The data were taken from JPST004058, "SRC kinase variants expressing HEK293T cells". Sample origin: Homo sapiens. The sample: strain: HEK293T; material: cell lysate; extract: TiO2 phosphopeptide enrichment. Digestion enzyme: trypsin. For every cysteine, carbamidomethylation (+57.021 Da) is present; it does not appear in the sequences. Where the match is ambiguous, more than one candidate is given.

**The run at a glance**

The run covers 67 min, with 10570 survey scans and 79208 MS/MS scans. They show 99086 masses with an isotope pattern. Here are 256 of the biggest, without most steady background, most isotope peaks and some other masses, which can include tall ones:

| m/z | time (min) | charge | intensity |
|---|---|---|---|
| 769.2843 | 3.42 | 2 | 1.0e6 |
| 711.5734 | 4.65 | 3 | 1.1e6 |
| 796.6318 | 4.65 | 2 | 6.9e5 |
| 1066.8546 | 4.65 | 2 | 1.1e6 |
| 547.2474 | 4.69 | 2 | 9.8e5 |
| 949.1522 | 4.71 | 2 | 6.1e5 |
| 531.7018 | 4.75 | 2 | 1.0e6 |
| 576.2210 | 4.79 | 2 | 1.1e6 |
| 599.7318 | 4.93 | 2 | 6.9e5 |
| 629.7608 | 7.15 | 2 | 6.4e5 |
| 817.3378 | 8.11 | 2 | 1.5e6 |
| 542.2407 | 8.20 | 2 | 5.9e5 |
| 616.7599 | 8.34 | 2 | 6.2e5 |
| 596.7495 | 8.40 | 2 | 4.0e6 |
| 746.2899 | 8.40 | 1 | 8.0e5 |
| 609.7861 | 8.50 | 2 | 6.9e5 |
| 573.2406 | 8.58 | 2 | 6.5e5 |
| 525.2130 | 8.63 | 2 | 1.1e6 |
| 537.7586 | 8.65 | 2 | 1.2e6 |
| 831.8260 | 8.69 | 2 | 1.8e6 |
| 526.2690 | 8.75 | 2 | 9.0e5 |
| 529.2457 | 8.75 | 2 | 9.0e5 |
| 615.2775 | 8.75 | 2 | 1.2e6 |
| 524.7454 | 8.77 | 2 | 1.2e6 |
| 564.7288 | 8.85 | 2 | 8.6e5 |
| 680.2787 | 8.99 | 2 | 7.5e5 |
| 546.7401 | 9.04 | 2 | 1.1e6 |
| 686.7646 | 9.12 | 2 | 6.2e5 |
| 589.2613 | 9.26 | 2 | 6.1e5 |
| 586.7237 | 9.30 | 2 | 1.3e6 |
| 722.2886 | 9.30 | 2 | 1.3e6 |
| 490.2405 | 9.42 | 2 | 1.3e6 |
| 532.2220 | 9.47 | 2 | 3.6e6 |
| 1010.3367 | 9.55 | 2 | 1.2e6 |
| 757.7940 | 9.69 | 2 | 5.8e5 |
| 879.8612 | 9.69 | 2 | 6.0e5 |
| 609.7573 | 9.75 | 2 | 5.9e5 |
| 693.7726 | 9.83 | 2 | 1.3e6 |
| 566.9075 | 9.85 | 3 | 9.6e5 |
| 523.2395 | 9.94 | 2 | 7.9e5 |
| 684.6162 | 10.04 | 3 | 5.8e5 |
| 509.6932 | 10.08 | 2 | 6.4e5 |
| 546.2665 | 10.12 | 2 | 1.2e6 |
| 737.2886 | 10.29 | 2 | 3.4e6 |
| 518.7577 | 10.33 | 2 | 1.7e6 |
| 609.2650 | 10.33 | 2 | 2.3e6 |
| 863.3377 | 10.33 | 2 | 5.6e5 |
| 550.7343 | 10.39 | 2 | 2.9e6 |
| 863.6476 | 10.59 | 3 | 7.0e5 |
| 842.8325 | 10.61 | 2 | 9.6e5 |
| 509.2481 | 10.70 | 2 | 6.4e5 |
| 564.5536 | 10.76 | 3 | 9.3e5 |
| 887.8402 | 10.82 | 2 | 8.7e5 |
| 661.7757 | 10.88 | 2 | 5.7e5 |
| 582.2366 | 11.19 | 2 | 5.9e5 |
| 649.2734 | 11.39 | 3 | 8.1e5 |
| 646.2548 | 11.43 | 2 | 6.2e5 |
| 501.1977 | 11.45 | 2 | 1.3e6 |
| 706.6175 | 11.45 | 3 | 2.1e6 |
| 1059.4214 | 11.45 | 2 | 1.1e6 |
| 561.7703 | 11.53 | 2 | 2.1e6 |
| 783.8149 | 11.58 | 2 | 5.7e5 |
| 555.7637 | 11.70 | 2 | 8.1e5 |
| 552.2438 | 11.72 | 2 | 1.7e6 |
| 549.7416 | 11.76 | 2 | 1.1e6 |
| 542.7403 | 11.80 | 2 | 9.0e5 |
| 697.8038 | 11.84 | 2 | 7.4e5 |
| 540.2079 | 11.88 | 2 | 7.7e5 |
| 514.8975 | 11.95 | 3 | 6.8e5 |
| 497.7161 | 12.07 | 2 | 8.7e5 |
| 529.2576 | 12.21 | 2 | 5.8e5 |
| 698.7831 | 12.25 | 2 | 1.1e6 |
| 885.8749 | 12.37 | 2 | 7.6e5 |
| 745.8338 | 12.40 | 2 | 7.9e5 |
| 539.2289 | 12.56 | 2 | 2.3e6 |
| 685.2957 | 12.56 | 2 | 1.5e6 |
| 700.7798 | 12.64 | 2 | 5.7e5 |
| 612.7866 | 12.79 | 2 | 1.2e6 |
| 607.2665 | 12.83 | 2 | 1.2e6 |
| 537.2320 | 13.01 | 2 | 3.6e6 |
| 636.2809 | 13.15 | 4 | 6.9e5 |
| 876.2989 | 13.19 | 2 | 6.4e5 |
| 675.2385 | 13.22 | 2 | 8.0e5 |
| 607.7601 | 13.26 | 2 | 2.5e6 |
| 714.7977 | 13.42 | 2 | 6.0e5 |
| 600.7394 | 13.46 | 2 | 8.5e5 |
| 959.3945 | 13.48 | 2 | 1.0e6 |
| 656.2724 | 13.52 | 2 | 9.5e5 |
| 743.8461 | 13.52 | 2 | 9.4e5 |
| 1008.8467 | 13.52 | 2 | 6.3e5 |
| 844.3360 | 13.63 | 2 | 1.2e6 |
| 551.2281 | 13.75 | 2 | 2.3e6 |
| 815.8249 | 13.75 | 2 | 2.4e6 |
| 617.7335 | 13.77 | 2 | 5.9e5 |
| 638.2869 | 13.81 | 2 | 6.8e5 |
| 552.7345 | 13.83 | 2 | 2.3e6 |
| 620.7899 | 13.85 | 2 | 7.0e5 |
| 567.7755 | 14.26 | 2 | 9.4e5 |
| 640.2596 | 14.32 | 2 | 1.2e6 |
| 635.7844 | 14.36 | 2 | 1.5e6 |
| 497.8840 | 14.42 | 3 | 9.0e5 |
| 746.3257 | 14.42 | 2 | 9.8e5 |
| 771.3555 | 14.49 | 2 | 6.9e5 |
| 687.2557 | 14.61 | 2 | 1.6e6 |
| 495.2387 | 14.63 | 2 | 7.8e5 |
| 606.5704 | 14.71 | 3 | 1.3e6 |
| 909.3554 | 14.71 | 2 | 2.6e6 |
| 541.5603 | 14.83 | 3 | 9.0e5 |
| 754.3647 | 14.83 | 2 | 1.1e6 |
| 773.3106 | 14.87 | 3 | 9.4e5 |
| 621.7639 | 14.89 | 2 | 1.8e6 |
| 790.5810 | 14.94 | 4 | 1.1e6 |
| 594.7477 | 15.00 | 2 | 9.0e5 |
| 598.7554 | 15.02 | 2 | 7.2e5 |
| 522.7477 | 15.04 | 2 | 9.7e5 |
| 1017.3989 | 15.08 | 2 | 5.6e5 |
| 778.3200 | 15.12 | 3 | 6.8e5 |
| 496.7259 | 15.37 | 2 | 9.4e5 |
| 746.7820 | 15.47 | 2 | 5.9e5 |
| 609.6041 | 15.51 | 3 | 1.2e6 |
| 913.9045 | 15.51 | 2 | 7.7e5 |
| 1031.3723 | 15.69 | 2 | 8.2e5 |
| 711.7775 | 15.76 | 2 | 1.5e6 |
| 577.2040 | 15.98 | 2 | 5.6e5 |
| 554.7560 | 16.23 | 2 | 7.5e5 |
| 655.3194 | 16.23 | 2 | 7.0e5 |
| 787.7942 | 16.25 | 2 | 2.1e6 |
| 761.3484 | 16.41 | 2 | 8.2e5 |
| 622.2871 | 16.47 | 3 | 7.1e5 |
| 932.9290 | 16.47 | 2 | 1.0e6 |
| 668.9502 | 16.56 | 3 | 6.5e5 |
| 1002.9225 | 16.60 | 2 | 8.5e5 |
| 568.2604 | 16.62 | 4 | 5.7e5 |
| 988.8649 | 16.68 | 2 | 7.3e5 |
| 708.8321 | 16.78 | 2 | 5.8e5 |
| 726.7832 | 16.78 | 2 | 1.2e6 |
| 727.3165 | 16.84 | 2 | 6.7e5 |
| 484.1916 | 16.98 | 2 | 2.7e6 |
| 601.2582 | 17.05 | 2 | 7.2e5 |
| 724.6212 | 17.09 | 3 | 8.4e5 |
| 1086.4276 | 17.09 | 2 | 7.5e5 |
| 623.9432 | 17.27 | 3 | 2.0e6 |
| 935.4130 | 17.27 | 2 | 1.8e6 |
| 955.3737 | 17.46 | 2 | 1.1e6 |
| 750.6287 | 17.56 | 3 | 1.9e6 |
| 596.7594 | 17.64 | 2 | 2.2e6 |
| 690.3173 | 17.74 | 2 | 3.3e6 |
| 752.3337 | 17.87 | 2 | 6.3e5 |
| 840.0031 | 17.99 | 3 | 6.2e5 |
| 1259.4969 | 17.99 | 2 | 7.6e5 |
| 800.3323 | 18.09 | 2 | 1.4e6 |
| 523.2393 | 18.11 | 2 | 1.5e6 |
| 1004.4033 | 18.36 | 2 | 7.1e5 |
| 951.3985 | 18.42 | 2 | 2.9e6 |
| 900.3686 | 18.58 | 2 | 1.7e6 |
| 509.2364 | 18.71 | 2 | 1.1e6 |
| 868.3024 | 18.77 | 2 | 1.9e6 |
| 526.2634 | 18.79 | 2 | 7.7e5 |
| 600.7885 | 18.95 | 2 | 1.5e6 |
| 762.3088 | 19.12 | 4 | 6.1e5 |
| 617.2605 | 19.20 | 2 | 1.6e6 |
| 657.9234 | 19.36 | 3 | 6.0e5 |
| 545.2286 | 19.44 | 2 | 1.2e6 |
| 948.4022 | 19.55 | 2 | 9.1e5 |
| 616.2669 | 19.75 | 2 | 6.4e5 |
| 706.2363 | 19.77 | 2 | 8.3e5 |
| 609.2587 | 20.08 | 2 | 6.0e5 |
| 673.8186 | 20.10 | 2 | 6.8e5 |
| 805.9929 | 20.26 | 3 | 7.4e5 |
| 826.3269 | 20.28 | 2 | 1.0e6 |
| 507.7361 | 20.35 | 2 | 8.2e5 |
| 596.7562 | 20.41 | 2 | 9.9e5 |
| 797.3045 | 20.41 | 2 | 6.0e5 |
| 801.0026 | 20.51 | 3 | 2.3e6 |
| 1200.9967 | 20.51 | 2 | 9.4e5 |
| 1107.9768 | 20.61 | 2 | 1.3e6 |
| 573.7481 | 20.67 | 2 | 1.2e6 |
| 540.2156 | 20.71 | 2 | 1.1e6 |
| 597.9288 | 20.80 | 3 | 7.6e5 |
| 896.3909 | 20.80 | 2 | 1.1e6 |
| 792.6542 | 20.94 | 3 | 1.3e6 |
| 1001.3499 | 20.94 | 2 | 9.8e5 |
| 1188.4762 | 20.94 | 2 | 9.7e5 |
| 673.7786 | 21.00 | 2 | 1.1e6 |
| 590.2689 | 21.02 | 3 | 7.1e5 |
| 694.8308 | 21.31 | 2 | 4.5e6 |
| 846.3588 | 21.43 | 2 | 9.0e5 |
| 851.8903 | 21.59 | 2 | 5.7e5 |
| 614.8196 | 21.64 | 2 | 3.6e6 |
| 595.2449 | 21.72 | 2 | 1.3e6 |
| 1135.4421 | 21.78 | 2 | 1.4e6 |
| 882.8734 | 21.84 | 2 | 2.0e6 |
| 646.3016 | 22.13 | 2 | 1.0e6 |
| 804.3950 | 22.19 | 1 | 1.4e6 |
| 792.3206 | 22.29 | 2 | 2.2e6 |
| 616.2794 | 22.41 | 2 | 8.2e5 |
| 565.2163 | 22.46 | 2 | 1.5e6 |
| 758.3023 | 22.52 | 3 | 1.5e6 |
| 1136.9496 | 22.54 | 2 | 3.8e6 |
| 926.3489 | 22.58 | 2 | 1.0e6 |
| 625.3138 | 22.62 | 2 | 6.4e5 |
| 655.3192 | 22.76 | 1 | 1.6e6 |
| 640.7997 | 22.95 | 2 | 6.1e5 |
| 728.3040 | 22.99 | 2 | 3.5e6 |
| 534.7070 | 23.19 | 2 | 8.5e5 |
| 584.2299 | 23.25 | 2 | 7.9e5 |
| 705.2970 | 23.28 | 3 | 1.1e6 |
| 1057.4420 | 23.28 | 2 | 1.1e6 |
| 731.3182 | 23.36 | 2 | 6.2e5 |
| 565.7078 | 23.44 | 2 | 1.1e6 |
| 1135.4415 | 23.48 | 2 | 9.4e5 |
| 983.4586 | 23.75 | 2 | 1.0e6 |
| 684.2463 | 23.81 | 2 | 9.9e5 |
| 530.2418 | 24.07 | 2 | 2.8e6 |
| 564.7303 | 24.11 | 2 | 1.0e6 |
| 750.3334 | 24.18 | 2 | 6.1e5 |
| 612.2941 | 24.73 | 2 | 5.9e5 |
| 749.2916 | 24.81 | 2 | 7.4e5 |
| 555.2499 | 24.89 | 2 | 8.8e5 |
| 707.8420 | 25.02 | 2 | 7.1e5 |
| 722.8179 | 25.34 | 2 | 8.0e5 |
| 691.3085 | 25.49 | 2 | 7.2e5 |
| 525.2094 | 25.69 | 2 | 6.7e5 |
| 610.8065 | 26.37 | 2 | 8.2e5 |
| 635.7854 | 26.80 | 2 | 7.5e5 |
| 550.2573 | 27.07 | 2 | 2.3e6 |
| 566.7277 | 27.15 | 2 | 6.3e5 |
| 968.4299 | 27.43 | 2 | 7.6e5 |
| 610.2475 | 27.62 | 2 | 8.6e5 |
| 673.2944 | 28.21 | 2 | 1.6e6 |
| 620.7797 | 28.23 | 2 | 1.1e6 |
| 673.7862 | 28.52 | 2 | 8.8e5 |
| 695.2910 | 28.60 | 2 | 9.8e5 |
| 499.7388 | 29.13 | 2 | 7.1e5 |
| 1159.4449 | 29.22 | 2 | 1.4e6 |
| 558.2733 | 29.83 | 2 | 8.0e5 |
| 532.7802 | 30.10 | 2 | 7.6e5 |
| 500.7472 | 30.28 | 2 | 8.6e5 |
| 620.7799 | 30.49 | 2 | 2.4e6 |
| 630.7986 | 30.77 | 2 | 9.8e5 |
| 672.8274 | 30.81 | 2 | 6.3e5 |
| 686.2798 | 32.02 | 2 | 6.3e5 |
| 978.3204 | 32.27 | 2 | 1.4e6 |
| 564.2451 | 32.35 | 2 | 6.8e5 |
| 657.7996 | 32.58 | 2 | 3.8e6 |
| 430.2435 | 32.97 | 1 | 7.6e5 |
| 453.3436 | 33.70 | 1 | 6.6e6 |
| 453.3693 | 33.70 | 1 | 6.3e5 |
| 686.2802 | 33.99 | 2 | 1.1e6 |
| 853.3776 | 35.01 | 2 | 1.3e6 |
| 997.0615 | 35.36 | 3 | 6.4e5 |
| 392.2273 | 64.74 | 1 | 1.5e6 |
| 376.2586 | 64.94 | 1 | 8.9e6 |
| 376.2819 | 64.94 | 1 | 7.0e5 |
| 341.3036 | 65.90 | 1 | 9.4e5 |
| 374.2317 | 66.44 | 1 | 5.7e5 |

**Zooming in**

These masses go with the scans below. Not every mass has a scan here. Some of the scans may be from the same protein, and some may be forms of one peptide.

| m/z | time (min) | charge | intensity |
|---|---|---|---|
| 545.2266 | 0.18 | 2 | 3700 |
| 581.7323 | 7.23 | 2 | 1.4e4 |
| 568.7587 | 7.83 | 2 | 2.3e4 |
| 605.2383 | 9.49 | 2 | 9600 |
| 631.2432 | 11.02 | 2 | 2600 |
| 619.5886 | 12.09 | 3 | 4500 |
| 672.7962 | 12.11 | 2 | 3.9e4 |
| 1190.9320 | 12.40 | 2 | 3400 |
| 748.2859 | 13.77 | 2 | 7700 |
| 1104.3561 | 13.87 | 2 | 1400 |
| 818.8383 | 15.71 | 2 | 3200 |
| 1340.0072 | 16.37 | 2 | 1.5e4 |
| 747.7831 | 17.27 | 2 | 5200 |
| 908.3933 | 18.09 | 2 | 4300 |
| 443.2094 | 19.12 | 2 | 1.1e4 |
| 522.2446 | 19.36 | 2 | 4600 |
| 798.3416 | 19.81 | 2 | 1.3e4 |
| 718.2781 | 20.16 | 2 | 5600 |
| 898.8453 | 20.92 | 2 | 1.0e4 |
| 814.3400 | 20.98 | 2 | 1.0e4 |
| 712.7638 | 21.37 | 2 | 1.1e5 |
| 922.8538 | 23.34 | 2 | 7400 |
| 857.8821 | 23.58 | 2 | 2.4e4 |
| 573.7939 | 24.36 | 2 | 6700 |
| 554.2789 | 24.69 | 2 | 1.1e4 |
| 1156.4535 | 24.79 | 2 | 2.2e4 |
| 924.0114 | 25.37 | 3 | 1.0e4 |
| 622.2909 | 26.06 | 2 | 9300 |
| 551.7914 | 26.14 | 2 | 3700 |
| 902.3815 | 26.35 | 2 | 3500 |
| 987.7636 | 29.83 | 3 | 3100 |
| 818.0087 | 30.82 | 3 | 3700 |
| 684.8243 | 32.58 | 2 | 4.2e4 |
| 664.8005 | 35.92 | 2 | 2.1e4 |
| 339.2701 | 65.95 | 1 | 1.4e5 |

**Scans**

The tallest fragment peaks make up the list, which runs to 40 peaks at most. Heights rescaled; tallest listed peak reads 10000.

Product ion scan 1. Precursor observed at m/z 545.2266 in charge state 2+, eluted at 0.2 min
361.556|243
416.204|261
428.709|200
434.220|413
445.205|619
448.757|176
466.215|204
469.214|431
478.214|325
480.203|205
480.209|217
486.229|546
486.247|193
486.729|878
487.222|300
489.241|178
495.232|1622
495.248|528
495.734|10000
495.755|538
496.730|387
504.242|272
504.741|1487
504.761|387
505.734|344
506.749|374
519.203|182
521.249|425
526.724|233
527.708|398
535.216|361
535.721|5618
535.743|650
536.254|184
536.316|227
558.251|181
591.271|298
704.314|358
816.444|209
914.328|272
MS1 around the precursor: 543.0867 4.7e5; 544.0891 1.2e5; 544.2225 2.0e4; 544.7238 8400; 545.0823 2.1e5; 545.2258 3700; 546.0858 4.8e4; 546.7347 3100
What each peak is: 416.204 (y_4-H2O), 434.220 (y_4), 469.214 (b_4-H3PO4), 495.232 (precursor-H3PO4^2+), 495.734 (precursor-H3PO4^2+ M+1), 521.249 (y_5), 535.216 (precursor-H2O^2+), 535.721 (precursor-H2O^2+ M+1), 704.314 (y_7-H3PO4)
Likeliest peptide: ERNS[+79.9663]SGMAR with an M+2 precursor, probability 70% / ERNSS[+79.9663]GMAR with an M+2 precursor, probability 10%
The fragments leave the site open.

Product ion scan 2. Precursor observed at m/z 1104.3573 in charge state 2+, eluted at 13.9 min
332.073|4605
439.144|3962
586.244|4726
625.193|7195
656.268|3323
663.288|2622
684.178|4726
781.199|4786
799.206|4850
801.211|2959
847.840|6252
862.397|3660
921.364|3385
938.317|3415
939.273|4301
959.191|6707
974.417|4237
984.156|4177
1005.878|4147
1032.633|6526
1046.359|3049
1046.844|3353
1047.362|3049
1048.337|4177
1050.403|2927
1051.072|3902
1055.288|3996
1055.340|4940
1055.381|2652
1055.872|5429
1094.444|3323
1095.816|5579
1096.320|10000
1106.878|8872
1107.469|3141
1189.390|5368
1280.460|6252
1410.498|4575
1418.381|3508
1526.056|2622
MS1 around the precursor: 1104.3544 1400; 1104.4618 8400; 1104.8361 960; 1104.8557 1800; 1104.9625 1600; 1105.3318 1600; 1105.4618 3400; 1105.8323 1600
What each peak is: 663.288 (y_5), 684.178 (b_5), 781.199 (b_6-H2O), 799.206 (b_6), 921.364 (y_7), 1050.403 (y_8), 1055.381 (precursor-H3PO4^2+), 1280.460 (y_10)
Likeliest peptide: S[+79.9663]EEEEDEDDEEEEEEEK, probability 90%

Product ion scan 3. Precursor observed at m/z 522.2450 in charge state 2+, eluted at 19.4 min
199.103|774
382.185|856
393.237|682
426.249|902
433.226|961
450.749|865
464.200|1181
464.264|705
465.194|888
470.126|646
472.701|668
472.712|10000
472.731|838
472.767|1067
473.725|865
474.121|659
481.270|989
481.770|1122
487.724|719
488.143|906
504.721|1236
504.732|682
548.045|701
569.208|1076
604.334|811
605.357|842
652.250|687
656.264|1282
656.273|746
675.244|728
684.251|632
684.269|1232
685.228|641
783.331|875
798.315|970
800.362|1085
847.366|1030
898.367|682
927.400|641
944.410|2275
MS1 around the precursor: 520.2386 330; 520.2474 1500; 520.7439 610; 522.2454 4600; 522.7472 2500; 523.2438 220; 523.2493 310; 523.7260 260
What each peak is: 464.200 (y_7-NH3^2+), 472.712 (y_7^2+), 569.208 (b_4), 604.334 (y_5), 652.250 (b_5-H2O), 684.269 (internal PY[+79.9663]ETL), 783.331 (b_6), 798.315 (internal PY[+79.9663]ETLN), 847.366 (y_6), 927.400 (y_7-NH3), 944.410 (y_7)
Likeliest peptide: VPY[+79.9663]ETLNK, probability 99%

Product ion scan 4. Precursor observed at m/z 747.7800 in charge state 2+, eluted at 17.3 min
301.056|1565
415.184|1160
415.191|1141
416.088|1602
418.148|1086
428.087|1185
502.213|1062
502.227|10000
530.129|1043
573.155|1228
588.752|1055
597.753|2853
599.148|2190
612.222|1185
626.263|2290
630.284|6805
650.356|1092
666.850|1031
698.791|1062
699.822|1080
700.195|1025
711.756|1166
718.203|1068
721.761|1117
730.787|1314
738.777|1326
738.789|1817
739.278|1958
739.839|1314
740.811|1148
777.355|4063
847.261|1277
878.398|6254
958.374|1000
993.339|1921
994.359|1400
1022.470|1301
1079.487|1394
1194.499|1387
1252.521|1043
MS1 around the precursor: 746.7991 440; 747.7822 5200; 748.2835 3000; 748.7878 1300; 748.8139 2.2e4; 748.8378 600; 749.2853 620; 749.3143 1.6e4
What each peak is: 301.056 (b_2), 415.191 (y_4), 416.088 (b_3), 502.227 (y_5), 530.129 (b_5), 588.752 (y_12-H2O^2+), 597.753 (y_12^2+), 599.148 (b_6-H2O), 626.263 (y_13^2+), 630.284 (y_6), 698.791 (precursor-H3PO4^2+), 700.195 (b_7-H2O), 718.203 (b_7), 738.777 (precursor-H2O^2+), 739.278 (precursor-NH3^2+), 777.355 (y_7), 847.261 (b_8-H2O), 878.398 (y_8), 993.339 (b_9), 1022.470 (y_10), 1079.487 (y_11), 1194.499 (y_12)
Likeliest peptide: Y[+79.9663]GDGGSTFQSTTGH, probability 99%

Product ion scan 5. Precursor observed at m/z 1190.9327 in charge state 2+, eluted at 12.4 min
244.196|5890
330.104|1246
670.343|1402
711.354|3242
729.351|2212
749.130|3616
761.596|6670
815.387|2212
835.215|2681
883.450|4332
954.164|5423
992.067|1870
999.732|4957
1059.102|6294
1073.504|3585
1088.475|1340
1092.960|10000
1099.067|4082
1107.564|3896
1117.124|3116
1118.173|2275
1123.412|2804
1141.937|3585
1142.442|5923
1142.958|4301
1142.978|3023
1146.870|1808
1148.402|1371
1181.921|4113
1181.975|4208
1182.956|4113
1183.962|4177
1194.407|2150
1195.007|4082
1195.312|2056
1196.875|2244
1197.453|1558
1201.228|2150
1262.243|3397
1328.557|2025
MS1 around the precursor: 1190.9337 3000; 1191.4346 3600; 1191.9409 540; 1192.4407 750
What each peak is: 815.387 (y_7), 835.215 (b_6), 1141.937 (precursor-H3PO4^2+), 1142.442 (precursor-H3PO4^2+ M+1), 1181.921 (precursor-H2O^2+)
Likeliest peptide: NKEES[+79.9663]S[+79.9663]DDEDKESEEEPPK, probability 55%

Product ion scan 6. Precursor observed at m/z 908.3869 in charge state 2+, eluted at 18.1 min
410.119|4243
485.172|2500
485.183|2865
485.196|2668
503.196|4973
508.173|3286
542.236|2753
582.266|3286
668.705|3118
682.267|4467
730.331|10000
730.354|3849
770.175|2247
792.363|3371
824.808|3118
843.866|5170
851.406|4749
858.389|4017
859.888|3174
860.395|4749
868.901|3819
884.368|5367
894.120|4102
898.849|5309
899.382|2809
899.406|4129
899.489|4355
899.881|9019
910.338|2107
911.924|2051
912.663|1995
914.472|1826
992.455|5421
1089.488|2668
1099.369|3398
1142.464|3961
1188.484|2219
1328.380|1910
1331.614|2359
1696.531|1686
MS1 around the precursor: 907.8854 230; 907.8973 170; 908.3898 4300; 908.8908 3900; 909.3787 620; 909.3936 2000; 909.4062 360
What each peak is: 485.183 (b_3), 730.331 (y_12^2+), 792.363 (y_6), 899.382 (precursor-H2O^2+), 899.881 (precursor-NH3^2+), 992.455 (y_8), 1089.488 (y_9), 1331.614 (y_11)
Likeliest peptide: IY[+79.9663]QQNPEAYSHTER, probability 90%

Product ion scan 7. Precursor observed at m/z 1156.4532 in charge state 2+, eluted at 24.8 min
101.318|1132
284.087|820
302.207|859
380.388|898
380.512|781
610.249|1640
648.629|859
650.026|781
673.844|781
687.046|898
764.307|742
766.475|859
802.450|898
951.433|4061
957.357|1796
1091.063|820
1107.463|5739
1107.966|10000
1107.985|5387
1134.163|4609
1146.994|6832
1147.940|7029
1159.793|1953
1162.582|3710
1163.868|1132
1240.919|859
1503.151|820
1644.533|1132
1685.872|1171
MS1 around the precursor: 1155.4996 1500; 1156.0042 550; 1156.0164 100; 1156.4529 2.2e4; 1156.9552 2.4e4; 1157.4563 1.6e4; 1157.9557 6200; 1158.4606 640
What each peak is: no ion series assigned
Likeliest peptide: unknown

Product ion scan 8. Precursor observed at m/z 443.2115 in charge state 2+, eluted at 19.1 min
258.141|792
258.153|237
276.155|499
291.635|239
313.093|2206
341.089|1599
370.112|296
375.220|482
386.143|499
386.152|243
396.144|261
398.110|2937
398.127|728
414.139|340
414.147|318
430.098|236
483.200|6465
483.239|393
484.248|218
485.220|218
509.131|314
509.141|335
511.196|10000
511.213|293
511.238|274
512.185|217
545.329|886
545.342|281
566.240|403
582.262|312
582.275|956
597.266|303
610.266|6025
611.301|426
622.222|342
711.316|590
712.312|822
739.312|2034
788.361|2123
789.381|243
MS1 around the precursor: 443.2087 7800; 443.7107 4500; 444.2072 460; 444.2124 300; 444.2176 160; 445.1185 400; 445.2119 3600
What each peak is: 258.141 (y_2-H2O), 276.155 (y_2), 313.093 (a_2), 341.089 (b_2), 370.112 (a_3), 375.220 (y_3), 398.110 (b_3), 414.139 (internal Y[+79.9663]GI), 483.200 (a_4), 511.196 (b_4), 545.329 (y_5), 610.266 (b_5), 711.316 (a_6), 739.312 (b_6), 788.361 (y_6)
Likeliest peptide: PY[+79.9663]GIVEK, probability 99%

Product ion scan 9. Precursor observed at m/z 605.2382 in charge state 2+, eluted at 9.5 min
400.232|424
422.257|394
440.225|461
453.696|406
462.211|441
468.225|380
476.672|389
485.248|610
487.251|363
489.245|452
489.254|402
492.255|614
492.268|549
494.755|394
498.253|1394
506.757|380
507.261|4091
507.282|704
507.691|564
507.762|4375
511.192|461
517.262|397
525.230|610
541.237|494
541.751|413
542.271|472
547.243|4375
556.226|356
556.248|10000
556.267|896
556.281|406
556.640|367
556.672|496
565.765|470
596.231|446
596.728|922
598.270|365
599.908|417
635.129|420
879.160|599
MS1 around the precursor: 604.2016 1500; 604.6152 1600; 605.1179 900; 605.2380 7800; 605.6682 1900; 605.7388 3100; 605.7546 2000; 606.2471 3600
What each peak is: 462.211 (y_7-H3PO4^2+), 511.192 (y_7^2+), 556.248 (precursor-H3PO4^2+), 596.231 (precursor-H2O^2+), 596.728 (precursor-NH3^2+)
Likeliest peptide: TSS[+79.9663]RES[+79.9663]LNR, probability 40% / TS[+79.9663]SRES[+79.9663]LNR, probability 5% / T[+79.9663]SSRES[+79.9663]LNR, probability 5%
The fragments leave the site open.

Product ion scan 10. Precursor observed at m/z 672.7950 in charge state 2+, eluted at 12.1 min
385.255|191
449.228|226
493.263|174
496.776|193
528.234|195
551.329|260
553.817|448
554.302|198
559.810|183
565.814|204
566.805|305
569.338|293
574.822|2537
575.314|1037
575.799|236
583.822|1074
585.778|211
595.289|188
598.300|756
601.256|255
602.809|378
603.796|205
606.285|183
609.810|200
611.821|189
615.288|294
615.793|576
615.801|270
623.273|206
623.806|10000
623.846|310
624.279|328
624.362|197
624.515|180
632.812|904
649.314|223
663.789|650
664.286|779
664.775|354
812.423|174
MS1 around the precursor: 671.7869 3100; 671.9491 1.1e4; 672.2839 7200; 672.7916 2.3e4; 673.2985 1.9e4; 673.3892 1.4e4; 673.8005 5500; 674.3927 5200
What each peak is: 385.255 (y_3), 551.329 (y_5-H3PO4), 598.300 (b_5-H3PO4), 623.806 (precursor-H3PO4^2+), 649.314 (y_5), 663.789 (precursor-H2O^2+), 664.286 (precursor-NH3^2+)
Likeliest peptide: SRERS[+79.9663]PS[+79.9663]PLR, probability 40% / S[+79.9663]RERSPS[+79.9663]PLR, probability 10% / S[+79.9663]RERS[+79.9663]PSPLR, probability 10%
The fragments leave the site open.

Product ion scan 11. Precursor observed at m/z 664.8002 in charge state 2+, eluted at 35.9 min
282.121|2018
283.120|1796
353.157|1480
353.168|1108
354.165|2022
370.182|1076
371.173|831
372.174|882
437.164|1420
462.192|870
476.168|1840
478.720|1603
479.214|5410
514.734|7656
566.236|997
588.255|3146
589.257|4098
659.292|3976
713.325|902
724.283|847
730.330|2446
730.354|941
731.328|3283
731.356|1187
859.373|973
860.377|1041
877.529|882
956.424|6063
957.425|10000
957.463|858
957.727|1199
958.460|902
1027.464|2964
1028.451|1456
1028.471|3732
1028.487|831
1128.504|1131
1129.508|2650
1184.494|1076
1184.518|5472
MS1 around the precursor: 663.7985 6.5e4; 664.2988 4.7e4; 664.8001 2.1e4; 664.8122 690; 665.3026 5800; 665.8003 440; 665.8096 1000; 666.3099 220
What each peak is: no ion series assigned
Likeliest peptide: S[+79.9663]SEASPTAQRSK, probability 20% / SSEASPTAQRS[+79.9663]K, probability 15% / SSEAS[+79.9663]PTAQRSK, probability 15% / SS[+79.9663]EASPTAQRSK, probability 5%
The fragments leave the site open.

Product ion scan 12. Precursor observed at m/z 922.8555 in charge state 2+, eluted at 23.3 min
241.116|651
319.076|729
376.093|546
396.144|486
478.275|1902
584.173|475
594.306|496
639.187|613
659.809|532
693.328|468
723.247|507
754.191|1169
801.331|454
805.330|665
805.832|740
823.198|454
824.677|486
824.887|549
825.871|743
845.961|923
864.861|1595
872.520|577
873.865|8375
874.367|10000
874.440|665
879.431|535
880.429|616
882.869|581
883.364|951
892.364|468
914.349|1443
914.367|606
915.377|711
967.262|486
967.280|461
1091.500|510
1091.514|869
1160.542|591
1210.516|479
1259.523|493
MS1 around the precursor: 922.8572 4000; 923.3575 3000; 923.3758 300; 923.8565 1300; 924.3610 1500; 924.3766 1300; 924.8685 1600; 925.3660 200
What each peak is: 319.076 (b_2), 478.275 (y_4), 754.191 (b_6), 805.330 (y_15-H3PO4^2+), 805.832 (y_15-H3PO4^2+ M+1), 873.865 (precursor-H3PO4^2+), 874.367 (precursor-H3PO4^2+ M+1), 879.431 (y_8), 914.349 (precursor-NH3^2+), 1091.514 (y_10), 1160.542 (y_11-H3PO4)
Likeliest peptide: HT[+79.9663]GPNS[+79.9663]PDTANDGFVR, probability 90%

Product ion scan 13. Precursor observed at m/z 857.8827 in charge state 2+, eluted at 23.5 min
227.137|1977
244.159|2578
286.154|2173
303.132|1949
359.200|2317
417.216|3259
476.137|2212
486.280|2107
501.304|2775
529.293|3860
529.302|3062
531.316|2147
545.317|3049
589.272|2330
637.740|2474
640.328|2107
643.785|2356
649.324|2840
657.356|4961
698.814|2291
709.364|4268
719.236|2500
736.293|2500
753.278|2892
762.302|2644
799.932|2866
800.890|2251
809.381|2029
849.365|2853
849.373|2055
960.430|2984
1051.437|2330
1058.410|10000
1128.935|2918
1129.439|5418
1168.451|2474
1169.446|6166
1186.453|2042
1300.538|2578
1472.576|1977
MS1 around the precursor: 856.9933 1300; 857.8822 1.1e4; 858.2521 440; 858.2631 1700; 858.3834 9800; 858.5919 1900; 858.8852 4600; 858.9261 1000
What each peak is: 227.137 (y_2-NH3), 303.132 (b_4), 501.304 (a_6), 529.302 (b_6), 589.272 (y_5), 640.328 (b_7-NH3), 657.356 (b_7), 849.365 (precursor-NH3^2+), 960.430 (y_9-H3PO4), 1058.410 (y_9), 1168.451 (y_10-H2O), 1169.446 (y_10-NH3), 1186.453 (y_10)
Likeliest peptide: SGSALLQSQSS[+79.9663]TEDPK, probability 40% / SGSALLQSQS[+79.9663]STEDPK, probability 35% / SGSALLQSQSST[+79.9663]EDPK, probability 10%
The fragments leave the site open.

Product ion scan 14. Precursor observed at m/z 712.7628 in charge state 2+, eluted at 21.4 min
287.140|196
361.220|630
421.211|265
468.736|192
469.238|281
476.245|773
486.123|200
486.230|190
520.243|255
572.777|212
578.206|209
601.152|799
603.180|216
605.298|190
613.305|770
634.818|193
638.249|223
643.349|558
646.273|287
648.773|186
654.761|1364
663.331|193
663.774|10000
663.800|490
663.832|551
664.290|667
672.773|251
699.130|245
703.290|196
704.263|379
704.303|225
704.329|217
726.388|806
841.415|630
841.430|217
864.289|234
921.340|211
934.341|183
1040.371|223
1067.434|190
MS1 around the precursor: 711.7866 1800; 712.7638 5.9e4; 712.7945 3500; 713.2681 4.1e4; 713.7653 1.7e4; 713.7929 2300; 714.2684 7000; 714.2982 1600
What each peak is: no ion series assigned
Likeliest peptide: not identified

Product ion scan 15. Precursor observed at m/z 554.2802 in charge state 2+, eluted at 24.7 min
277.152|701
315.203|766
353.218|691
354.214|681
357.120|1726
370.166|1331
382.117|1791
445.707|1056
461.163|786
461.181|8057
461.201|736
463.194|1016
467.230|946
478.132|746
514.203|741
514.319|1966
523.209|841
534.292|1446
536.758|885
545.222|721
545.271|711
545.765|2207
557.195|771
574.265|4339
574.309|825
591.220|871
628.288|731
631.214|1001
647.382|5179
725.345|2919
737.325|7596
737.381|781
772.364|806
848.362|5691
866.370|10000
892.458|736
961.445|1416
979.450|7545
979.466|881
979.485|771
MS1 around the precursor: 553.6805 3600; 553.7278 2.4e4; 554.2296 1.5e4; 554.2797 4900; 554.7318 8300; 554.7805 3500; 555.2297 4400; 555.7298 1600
What each peak is: 353.218 (b_3-H2O), 357.120 (internal IY[+79.9663]), 445.707 (b_6^2+), 461.181 (y_3), 534.292 (b_4), 545.271 (precursor-H2O^2+), 545.765 (precursor-NH3^2+), 574.265 (y_4), 591.220 (internal YIY[+79.9663]A), 647.382 (b_5), 737.325 (y_5), 848.362 (y_6-H2O), 866.370 (y_6), 961.445 (b_7), 979.450 (y_7)
Likeliest peptide: KLEYIY[+79.9663]AK, probability 99%

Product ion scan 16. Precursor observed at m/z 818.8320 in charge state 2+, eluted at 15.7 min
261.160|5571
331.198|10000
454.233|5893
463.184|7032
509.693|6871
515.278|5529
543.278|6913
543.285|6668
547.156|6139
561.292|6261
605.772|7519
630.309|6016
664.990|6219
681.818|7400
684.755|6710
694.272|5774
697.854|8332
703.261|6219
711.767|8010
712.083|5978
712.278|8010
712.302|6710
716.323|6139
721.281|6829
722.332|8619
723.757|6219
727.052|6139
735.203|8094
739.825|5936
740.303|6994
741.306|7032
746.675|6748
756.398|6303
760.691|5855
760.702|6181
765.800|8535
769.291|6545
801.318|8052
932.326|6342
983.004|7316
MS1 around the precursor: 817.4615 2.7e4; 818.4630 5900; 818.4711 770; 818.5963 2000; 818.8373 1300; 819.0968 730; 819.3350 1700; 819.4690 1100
What each peak is: 543.278 (b_6-H2O), 561.292 (b_6), 630.309 (b_7-H2O), 932.326 (y_8)
Likeliest peptide: ASTTSLSGSDS[+79.9663]ETEGK, probability 20% / ASTTS[+79.9663]LSGSDSETEGK, probability 15% / ASTTSLSGSDSET[+79.9663]EGK, probability 5% / ASTTSLSGS[+79.9663]DSETEGK, probability 5%
The fragments leave the site open.

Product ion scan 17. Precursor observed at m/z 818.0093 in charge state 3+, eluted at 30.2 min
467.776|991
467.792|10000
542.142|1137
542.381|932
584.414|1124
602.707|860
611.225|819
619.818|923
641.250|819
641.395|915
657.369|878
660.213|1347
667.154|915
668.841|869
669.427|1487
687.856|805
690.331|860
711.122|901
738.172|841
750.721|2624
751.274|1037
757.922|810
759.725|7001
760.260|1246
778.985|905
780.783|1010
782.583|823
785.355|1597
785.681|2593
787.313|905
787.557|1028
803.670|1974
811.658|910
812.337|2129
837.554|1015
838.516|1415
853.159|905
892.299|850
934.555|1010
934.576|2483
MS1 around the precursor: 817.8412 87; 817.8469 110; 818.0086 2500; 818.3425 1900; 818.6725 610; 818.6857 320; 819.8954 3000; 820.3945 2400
What each peak is: no ion series assigned
Likeliest peptide: unassigned

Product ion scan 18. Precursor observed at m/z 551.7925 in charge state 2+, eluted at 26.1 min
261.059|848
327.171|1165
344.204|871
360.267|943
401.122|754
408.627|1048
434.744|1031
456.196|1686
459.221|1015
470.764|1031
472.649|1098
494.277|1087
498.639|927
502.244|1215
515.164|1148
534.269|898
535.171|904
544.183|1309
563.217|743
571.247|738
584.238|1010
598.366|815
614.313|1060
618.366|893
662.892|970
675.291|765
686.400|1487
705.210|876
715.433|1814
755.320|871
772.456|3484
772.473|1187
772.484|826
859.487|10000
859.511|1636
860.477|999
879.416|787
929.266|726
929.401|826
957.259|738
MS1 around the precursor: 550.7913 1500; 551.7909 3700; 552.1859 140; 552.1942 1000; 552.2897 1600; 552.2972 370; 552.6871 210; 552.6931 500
What each peak is: 494.277 (y_9^2+), 598.366 (y_5-H2O), 715.433 (y_6), 772.456 (y_7), 859.487 (y_8)
Likeliest peptide: DQSGVQELVK, probability 90%

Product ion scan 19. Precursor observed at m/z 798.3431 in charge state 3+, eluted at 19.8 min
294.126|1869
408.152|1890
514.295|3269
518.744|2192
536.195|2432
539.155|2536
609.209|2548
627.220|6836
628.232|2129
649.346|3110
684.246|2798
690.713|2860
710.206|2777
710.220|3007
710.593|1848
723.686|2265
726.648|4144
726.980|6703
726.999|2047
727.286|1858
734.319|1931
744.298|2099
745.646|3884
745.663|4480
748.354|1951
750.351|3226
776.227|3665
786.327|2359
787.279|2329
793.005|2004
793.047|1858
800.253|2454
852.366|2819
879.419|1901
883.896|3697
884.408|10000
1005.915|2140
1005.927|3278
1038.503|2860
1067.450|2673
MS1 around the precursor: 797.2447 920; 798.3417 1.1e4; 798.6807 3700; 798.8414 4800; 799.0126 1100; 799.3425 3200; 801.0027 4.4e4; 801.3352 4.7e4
What each peak is: 518.744 (y_9^2+), 609.209 (b_6-H2O), 627.220 (b_6), 684.246 (b_7), 726.648 (y_20^3+), 726.980 (y_20^3+ M+1), 883.896 (y_17^2+)
Likeliest peptide: TGGPAY[+79.9663]GPSSDVSTASETESEKR, probability 60%

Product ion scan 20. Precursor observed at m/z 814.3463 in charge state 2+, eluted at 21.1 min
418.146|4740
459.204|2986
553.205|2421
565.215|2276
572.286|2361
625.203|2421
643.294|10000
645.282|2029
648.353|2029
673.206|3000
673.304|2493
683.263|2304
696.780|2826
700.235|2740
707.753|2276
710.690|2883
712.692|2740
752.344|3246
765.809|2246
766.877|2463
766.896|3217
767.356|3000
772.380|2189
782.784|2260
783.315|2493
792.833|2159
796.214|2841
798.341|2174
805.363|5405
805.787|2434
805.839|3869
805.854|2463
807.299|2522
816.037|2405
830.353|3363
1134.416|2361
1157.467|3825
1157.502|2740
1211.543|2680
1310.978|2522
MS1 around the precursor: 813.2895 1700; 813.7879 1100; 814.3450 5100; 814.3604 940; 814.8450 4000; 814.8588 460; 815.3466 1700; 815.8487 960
What each peak is: 418.146 (y_2), 643.294 (y_10^2+), 798.341 (b_6), 805.839 (precursor-NH3^2+), 830.353 (y_6), 1157.502 (y_9)
Likeliest peptide: Y[+79.9663]VKPTEPVTDY[+79.9663]R, probability 90%

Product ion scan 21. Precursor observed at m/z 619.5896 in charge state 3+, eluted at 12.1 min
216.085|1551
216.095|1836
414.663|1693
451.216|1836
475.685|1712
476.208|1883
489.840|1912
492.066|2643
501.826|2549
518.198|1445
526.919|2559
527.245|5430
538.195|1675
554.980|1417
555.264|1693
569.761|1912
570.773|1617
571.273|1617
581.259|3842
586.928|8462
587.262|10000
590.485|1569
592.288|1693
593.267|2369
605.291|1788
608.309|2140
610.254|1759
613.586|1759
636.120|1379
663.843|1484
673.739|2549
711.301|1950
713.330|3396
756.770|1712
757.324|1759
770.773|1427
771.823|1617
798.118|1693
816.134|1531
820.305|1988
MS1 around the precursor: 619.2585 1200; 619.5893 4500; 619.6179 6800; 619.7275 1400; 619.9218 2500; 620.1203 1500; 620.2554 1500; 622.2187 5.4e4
What each peak is: 586.928 (precursor-H3PO4^3+), 587.262 (precursor-H3PO4^3+ M+1), 613.586 (precursor-H2O^3+), 663.843 (y_13-H3PO4^2+), 673.739 (b_12^2+), 770.773 (b_14^2+), 820.305 (b_15^2+)
Likeliest peptide: [-17.0265]-QS[+79.9663]PGPGHRS[+79.9663]PDSGHVAK, probability 45% / [-17.0265]-QS[+79.9663]PGPGHRSPDS[+79.9663]GHVAK, probability 40%
The fragments leave the site open.

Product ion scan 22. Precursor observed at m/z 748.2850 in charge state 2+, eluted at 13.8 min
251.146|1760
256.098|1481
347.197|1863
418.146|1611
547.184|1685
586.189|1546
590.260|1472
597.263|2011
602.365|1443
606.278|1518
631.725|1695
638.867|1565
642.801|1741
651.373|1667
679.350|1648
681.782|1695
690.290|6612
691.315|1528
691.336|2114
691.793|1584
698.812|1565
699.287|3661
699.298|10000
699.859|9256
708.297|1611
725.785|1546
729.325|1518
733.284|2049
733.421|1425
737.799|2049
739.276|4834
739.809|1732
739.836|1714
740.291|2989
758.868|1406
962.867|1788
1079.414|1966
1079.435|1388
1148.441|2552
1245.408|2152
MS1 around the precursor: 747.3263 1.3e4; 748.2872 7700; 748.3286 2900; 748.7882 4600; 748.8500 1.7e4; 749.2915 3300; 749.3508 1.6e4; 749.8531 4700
What each peak is: 251.146 (b_2), 418.146 (b_3), 547.184 (b_4), 699.298 (precursor-H3PO4^2+), 739.276 (precursor-H2O^2+), 1245.408 (y_10)
Likeliest peptide: HLS[+79.9663]EGTNSY[+79.9663]ATR, probability 35% / HLS[+79.9663]EGTNS[+79.9663]YATR, probability 20% / HLS[+79.9663]EGT[+79.9663]NSYATR, probability 10% / HLSEGTNS[+79.9663]Y[+79.9663]ATR, probability 10%
The fragments leave the site open.

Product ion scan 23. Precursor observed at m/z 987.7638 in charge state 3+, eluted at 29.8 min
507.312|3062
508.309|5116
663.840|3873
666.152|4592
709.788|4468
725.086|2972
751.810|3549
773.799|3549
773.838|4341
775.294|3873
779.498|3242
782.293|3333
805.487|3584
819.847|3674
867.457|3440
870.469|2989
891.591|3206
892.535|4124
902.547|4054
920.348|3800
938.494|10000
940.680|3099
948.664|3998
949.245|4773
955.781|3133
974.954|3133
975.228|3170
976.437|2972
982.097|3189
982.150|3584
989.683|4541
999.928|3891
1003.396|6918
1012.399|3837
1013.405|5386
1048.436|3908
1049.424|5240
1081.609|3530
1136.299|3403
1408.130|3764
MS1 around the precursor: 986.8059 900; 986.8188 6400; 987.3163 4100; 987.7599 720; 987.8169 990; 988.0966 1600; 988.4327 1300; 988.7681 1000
What each peak is: 508.309 (y_4), 775.294 (b_14^2+), 867.457 (y_8), 938.494 (y_9), 1003.396 (b_20-H2O^2+), 1012.399 (b_20^2+)
Likeliest peptide: LTRY[+79.9663]SQGDDDGSSSSGGSSVAGSQSTLFK, probability 35% / LTRYS[+79.9663]QGDDDGSSSSGGSSVAGSQSTLFK, probability 5%
The fragments leave the site open.

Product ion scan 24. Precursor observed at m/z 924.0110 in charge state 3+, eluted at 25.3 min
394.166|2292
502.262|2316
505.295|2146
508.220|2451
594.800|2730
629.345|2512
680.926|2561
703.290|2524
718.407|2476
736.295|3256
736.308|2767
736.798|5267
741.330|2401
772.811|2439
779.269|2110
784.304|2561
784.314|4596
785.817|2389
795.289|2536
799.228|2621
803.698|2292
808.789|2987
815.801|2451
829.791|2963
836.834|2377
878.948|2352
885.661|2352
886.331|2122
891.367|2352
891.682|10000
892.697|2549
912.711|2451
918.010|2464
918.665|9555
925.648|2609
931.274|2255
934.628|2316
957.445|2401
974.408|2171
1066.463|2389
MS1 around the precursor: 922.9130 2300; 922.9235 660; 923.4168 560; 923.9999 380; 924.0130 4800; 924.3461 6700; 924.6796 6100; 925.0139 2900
What each peak is: 629.345 (y_5), 736.295 (y_12^2+), 736.798 (y_12^2+ M+1), 885.661 (y_22^3+), 891.367 (precursor-H3PO4^3+), 918.010 (precursor-H2O^3+)
Likeliest peptide: DGDEKT[+79.9663]DEEAEGPY[+79.9663]SDNEMLTHK, probability 30% / DGDEKT[+79.9663]DEEAEGPYS[+79.9663]DNEMLTHK, probability 15% / DGDEKTDEEAEGPY[+79.9663]S[+79.9663]DNEMLTHK, probability 10%
The fragments leave the site open.

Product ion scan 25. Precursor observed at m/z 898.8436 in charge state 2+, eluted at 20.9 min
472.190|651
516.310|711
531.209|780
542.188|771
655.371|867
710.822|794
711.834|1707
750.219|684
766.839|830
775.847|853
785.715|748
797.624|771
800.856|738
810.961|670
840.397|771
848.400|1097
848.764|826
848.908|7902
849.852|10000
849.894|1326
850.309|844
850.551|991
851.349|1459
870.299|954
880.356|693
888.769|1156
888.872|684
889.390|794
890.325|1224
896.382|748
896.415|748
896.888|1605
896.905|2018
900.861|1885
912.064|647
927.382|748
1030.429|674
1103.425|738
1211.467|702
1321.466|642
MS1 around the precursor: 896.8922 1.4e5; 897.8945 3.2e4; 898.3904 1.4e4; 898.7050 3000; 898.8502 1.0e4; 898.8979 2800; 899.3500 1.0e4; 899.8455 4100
What each peak is: 516.310 (y_4), 849.852 (precursor-H3PO4^2+), 870.299 (b_8), 890.325 (precursor-NH3^2+), 927.382 (y_7)
Likeliest peptide: S[+79.9663]ESARGSDS[+79.9663]EDEVLR, probability 30% / SES[+79.9663]ARGSDS[+79.9663]EDEVLR, probability 15% / SESARGS[+79.9663]DS[+79.9663]EDEVLR, probability 10%
The fragments leave the site open.

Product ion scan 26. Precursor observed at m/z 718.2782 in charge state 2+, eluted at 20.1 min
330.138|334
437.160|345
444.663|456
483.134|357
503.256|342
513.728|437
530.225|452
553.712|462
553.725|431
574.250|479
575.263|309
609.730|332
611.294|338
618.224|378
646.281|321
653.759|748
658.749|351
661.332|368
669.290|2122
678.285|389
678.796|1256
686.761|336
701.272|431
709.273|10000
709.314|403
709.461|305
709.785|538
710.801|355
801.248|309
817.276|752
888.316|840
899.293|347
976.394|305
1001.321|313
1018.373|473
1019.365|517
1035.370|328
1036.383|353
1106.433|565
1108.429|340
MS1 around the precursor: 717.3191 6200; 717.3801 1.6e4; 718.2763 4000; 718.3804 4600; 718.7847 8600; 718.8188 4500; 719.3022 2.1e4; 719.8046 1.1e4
What each peak is: 444.663 (y_5^2+), 530.225 (b_5-H2O), 553.712 (y_7^2+), 574.250 (y_3), 609.730 (y_8-NH3^2+), 618.224 (y_8^2+), 653.759 (y_9^2+), 669.290 (precursor-H3PO4^2+), 709.273 (precursor-H2O^2+), 817.276 (y_4), 888.316 (y_5), 1018.373 (y_6-NH3), 1035.370 (y_6), 1106.433 (y_7)
Likeliest peptide: EAEAFAY[+79.9663]Y[+79.9663]RR, probability 99%

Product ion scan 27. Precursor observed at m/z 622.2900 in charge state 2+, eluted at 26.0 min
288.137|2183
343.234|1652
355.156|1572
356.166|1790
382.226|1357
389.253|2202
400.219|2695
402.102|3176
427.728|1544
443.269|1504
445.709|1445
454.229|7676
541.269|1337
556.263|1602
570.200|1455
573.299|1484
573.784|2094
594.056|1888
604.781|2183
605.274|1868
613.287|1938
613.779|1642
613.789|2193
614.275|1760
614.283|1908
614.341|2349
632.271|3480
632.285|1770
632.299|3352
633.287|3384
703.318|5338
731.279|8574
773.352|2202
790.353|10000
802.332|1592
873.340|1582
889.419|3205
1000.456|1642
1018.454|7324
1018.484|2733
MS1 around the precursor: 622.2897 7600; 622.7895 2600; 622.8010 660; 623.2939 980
What each peak is: 355.156 (b_3), 389.253 (y_3), 454.229 (b_4), 541.269 (b_5), 573.299 (precursor-H3PO4^2+), 613.287 (precursor-H2O^2+), 613.779 (precursor-NH3^2+), 613.789 (precursor-H2O^2+ M+1), 614.275 (y_4-H2O), 614.283 (precursor-NH3^2+ M+1), 632.285 (y_4), 703.318 (y_5), 790.353 (y_6), 889.419 (y_7), 1000.456 (y_8-H2O), 1018.454 (y_8)
Likeliest peptide: PQEVSAY[+79.9663]LTR, probability 99%

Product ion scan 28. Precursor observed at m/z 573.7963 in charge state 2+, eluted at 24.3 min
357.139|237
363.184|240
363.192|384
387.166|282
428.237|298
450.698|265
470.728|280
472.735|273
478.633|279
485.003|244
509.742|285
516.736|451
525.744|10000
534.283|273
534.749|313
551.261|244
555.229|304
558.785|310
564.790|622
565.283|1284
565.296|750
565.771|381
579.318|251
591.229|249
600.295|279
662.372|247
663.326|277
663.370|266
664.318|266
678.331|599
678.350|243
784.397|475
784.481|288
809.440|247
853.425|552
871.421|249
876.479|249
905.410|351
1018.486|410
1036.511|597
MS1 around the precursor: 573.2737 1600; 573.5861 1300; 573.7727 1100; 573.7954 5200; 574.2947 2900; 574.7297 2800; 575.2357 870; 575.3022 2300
What each peak is: 363.184 (y_3), 509.742 (y_8^2+), 555.229 (b_4-NH3), 564.790 (precursor-H2O^2+), 565.283 (precursor-NH3^2+), 565.296 (precursor-H2O^2+ M+1), 662.372 (y_6), 784.397 (b_6), 853.425 (b_7-H2O), 871.421 (b_7), 905.410 (y_7), 1018.486 (y_8)
Likeliest peptide: KLY[+79.9663]SLVSEK, probability 99%

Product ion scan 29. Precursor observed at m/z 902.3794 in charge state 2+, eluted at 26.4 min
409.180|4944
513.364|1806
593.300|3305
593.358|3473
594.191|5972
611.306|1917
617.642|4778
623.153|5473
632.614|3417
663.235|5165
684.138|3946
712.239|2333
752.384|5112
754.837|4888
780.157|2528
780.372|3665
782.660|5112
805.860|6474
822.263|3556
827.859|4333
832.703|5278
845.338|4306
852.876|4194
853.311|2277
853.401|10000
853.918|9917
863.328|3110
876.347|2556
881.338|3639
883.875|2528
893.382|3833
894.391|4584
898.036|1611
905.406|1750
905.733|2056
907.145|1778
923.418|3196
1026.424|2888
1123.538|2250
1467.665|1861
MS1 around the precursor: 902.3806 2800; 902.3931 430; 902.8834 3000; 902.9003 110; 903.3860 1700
What each peak is: 409.180 (b_4-H2O), 593.300 (y_5), 853.401 (precursor-H3PO4^2+), 863.328 (b_8-H2O), 881.338 (b_8), 893.382 (precursor-H2O^2+), 905.406 (y_9-H2O), 923.418 (y_9), 1123.538 (y_11), 1467.665 (y_15-H3PO4)
Likeliest peptide: THSTSS[+79.9663]SLGSGESPFSR, probability 40% / THS[+79.9663]TSSSLGSGESPFSR, probability 20% / THSTS[+79.9663]SSLGSGESPFSR, probability 15% / THST[+79.9663]SSSLGSGESPFSR, probability 10%
The fragments leave the site open.

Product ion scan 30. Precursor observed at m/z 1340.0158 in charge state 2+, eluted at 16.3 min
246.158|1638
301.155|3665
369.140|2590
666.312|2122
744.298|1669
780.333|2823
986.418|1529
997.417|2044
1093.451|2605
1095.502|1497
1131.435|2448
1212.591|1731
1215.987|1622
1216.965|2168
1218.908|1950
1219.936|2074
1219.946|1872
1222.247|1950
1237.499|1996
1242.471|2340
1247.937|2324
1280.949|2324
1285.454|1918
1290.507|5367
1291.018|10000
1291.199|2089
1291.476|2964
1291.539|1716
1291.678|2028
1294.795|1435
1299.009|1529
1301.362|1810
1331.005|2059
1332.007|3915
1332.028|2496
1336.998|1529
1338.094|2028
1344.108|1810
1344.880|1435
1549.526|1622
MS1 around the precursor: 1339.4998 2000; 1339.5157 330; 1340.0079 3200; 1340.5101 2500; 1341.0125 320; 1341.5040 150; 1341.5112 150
What each peak is: 246.158 (y_2), 780.333 (y_7), 1093.451 (y_10), 1131.435 (b_11), 1218.908 (y_23^2+), 1237.499 (y_12), 1242.471 (b_12-H2O), 1290.507 (precursor-H3PO4^2+), 1291.018 (precursor-H3PO4^2+ M+1), 1331.005 (precursor-NH3^2+)
Likeliest peptide: LQEEGGGSDEEET[+79.9663]GSPSEDGM[+15.9949]QSAR with an M+1 precursor, probability 35% / LQEEGGGSDEEETGS[+79.9663]PSEDGM[+15.9949]QSAR with an M+1 precursor, probability 15% / LQEEGGGS[+79.9663]DEEETGSPSEDGM[+15.9949]QSAR with an M+1 precursor, probability 10%
The fragments leave the site open.

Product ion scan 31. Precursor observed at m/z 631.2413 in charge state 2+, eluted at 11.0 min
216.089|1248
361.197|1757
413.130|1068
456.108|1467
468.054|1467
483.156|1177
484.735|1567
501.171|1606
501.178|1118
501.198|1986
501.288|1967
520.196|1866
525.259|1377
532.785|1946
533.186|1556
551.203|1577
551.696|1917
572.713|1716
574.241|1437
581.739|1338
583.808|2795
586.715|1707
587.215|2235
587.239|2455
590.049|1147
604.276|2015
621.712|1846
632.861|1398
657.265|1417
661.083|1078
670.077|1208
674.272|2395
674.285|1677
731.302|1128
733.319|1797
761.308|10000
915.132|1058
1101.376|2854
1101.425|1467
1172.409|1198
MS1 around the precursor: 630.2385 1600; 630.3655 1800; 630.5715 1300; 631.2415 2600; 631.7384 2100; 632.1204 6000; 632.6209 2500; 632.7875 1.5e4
What each peak is: 501.171 (y_4), 551.203 (b_9^2+), 586.715 (b_10^2+), 587.215 (y_10-NH3^2+), 587.239 (b_5), 674.272 (b_6), 761.308 (b_7), 1101.376 (b_9), 1172.409 (b_10)
Likeliest peptide: ADRDESSPY[+79.9663]AA, probability 99%

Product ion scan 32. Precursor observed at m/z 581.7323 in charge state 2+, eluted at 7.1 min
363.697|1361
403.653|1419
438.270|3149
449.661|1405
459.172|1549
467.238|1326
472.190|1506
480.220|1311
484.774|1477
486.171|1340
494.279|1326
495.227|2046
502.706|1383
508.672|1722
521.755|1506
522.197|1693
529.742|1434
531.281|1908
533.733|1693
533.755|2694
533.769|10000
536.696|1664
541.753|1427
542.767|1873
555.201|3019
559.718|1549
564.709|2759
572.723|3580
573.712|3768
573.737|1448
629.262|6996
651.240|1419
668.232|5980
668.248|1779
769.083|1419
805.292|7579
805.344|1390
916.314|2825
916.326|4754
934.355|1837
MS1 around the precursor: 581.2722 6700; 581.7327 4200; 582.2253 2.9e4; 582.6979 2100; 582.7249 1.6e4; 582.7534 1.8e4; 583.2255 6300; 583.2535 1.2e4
What each peak is: 467.238 (a_4), 495.227 (b_4), 508.672 (b_7^2+), 522.197 (y_7-H2O^2+), 572.723 (precursor-H2O^2+), 668.232 (y_4), 805.292 (y_5), 916.326 (y_6-NH3)
Likeliest peptide: TQQHYY[+79.9663]DK, probability 60% / TQQHY[+79.9663]YDK, probability 30%
The fragments leave the site open.

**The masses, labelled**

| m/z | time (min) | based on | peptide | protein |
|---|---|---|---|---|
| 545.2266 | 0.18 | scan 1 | ERNS[+79.9663]SGMAR with an M+2 precursor (uncertain) | DEK, if the peptide is right |
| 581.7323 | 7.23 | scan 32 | TQQHYY[+79.9663]DK (site uncertain) | PYGL |
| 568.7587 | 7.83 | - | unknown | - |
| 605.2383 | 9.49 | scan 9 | TSS[+79.9663]RES[+79.9663]LNR (only a guess) | GOLGA4, if the peptide is right |
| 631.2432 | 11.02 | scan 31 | ADRDESSPY[+79.9663]AA | RPS14 |
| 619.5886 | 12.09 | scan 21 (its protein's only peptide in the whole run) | [-17.0265]-QS[+79.9663]PGPGHRS[+79.9663]PDSGHVAK (site uncertain) | AXIN1 (rests on one peptide) |
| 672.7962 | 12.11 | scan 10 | SRERS[+79.9663]PS[+79.9663]PLR (only a guess) | CARHSP1, if the peptide is right |
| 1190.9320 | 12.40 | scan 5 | NKEES[+79.9663]S[+79.9663]DDEDKESEEEPPK (uncertain) | DEK, if the peptide is right |
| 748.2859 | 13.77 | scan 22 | HLS[+79.9663]EGTNSY[+79.9663]ATR (only a guess) | MORC3, if the peptide is right |
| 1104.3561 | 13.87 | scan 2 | S[+79.9663]EEEEDEDDEEEEEEEK | DEK |
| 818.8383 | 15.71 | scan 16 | ASTTSLSGSDS[+79.9663]ETEGK (only a guess) | CMTR1, if the peptide is right |
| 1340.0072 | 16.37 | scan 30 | LQEEGGGSDEEET[+79.9663]GSPSEDGM[+15.9949]QSAR with an M+1 precursor (only a guess) | PWP1, if the peptide is right |
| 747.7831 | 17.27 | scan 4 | Y[+79.9663]GDGGSTFQSTTGH | HNRNPH1 |
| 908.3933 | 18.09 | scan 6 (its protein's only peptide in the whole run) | IY[+79.9663]QQNPEAYSHTER | XYLB (rests on one peptide) |
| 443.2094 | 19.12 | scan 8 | PY[+79.9663]GIVEK | NDUFB6 |
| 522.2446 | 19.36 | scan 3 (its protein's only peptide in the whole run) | VPY[+79.9663]ETLNK | MAEA (rests on one peptide) |
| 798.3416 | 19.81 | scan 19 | TGGPAY[+79.9663]GPSSDVSTASETESEKR (uncertain) | FXR2, if the peptide is right |
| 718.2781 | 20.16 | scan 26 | EAEAFAY[+79.9663]Y[+79.9663]RR | MGA |
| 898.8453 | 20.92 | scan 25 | S[+79.9663]ESARGSDS[+79.9663]EDEVLR (only a guess) | LEO1, if the peptide is right |
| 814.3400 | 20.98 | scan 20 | Y[+79.9663]VKPTEPVTDY[+79.9663]R | REXO4 |
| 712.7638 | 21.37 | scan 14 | unknown | - |
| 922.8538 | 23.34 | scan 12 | HT[+79.9663]GPNS[+79.9663]PDTANDGFVR | HNRNPH1 (or a close relative) |
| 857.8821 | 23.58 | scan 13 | SGSALLQSQSS[+79.9663]TEDPK (site uncertain) | RNF20 |
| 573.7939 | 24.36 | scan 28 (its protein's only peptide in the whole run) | KLY[+79.9663]SLVSEK | IFT81 (rests on one peptide) |
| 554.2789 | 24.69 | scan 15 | KLEYIY[+79.9663]AK | MGA |
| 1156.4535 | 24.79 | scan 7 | unknown | - |
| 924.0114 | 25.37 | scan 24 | DGDEKT[+79.9663]DEEAEGPY[+79.9663]SDNEMLTHK (only a guess) | REEP3, if the peptide is right |
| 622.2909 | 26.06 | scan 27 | PQEVSAY[+79.9663]LTR | ARMC6 |
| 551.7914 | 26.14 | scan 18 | DQSGVQELVK | ARMC6 |
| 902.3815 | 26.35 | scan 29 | THSTSS[+79.9663]SLGSGESPFSR (site uncertain) | NDRG3 |
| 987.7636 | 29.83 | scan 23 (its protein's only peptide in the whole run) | LTRY[+79.9663]SQGDDDGSSSSGGSSVAGSQSTLFK (only a guess) | SUN2, if the peptide is right (rests on one peptide) |
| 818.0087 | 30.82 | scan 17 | unknown | - |
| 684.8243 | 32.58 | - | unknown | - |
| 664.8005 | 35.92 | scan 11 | S[+79.9663]SEASPTAQRSK (only a guess) | BRAP, if the peptide is right |
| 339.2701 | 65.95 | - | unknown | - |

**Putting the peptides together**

- Scans 4 and 12: 2 peptides of Heterogeneous nuclear ribonucleoprotein H (HNRNPH1, P31943). These scans cover residues 99-114 and 276-289 of its 449 residues. 1 of the peptides could also come from a close relative.
- Scans 15 and 26: 2 peptides of MAX gene-associated protein (MGA, Q8IWI9). These scans cover residues 2417-2426 and 2513-2520 of its 3065 residues.
- Scans 18 and 27: 2 peptides of Armadillo repeat-containing protein 6 (ARMC6, Q6NXE6). These scans cover residues 107-116 and 336-345 of its 501 residues.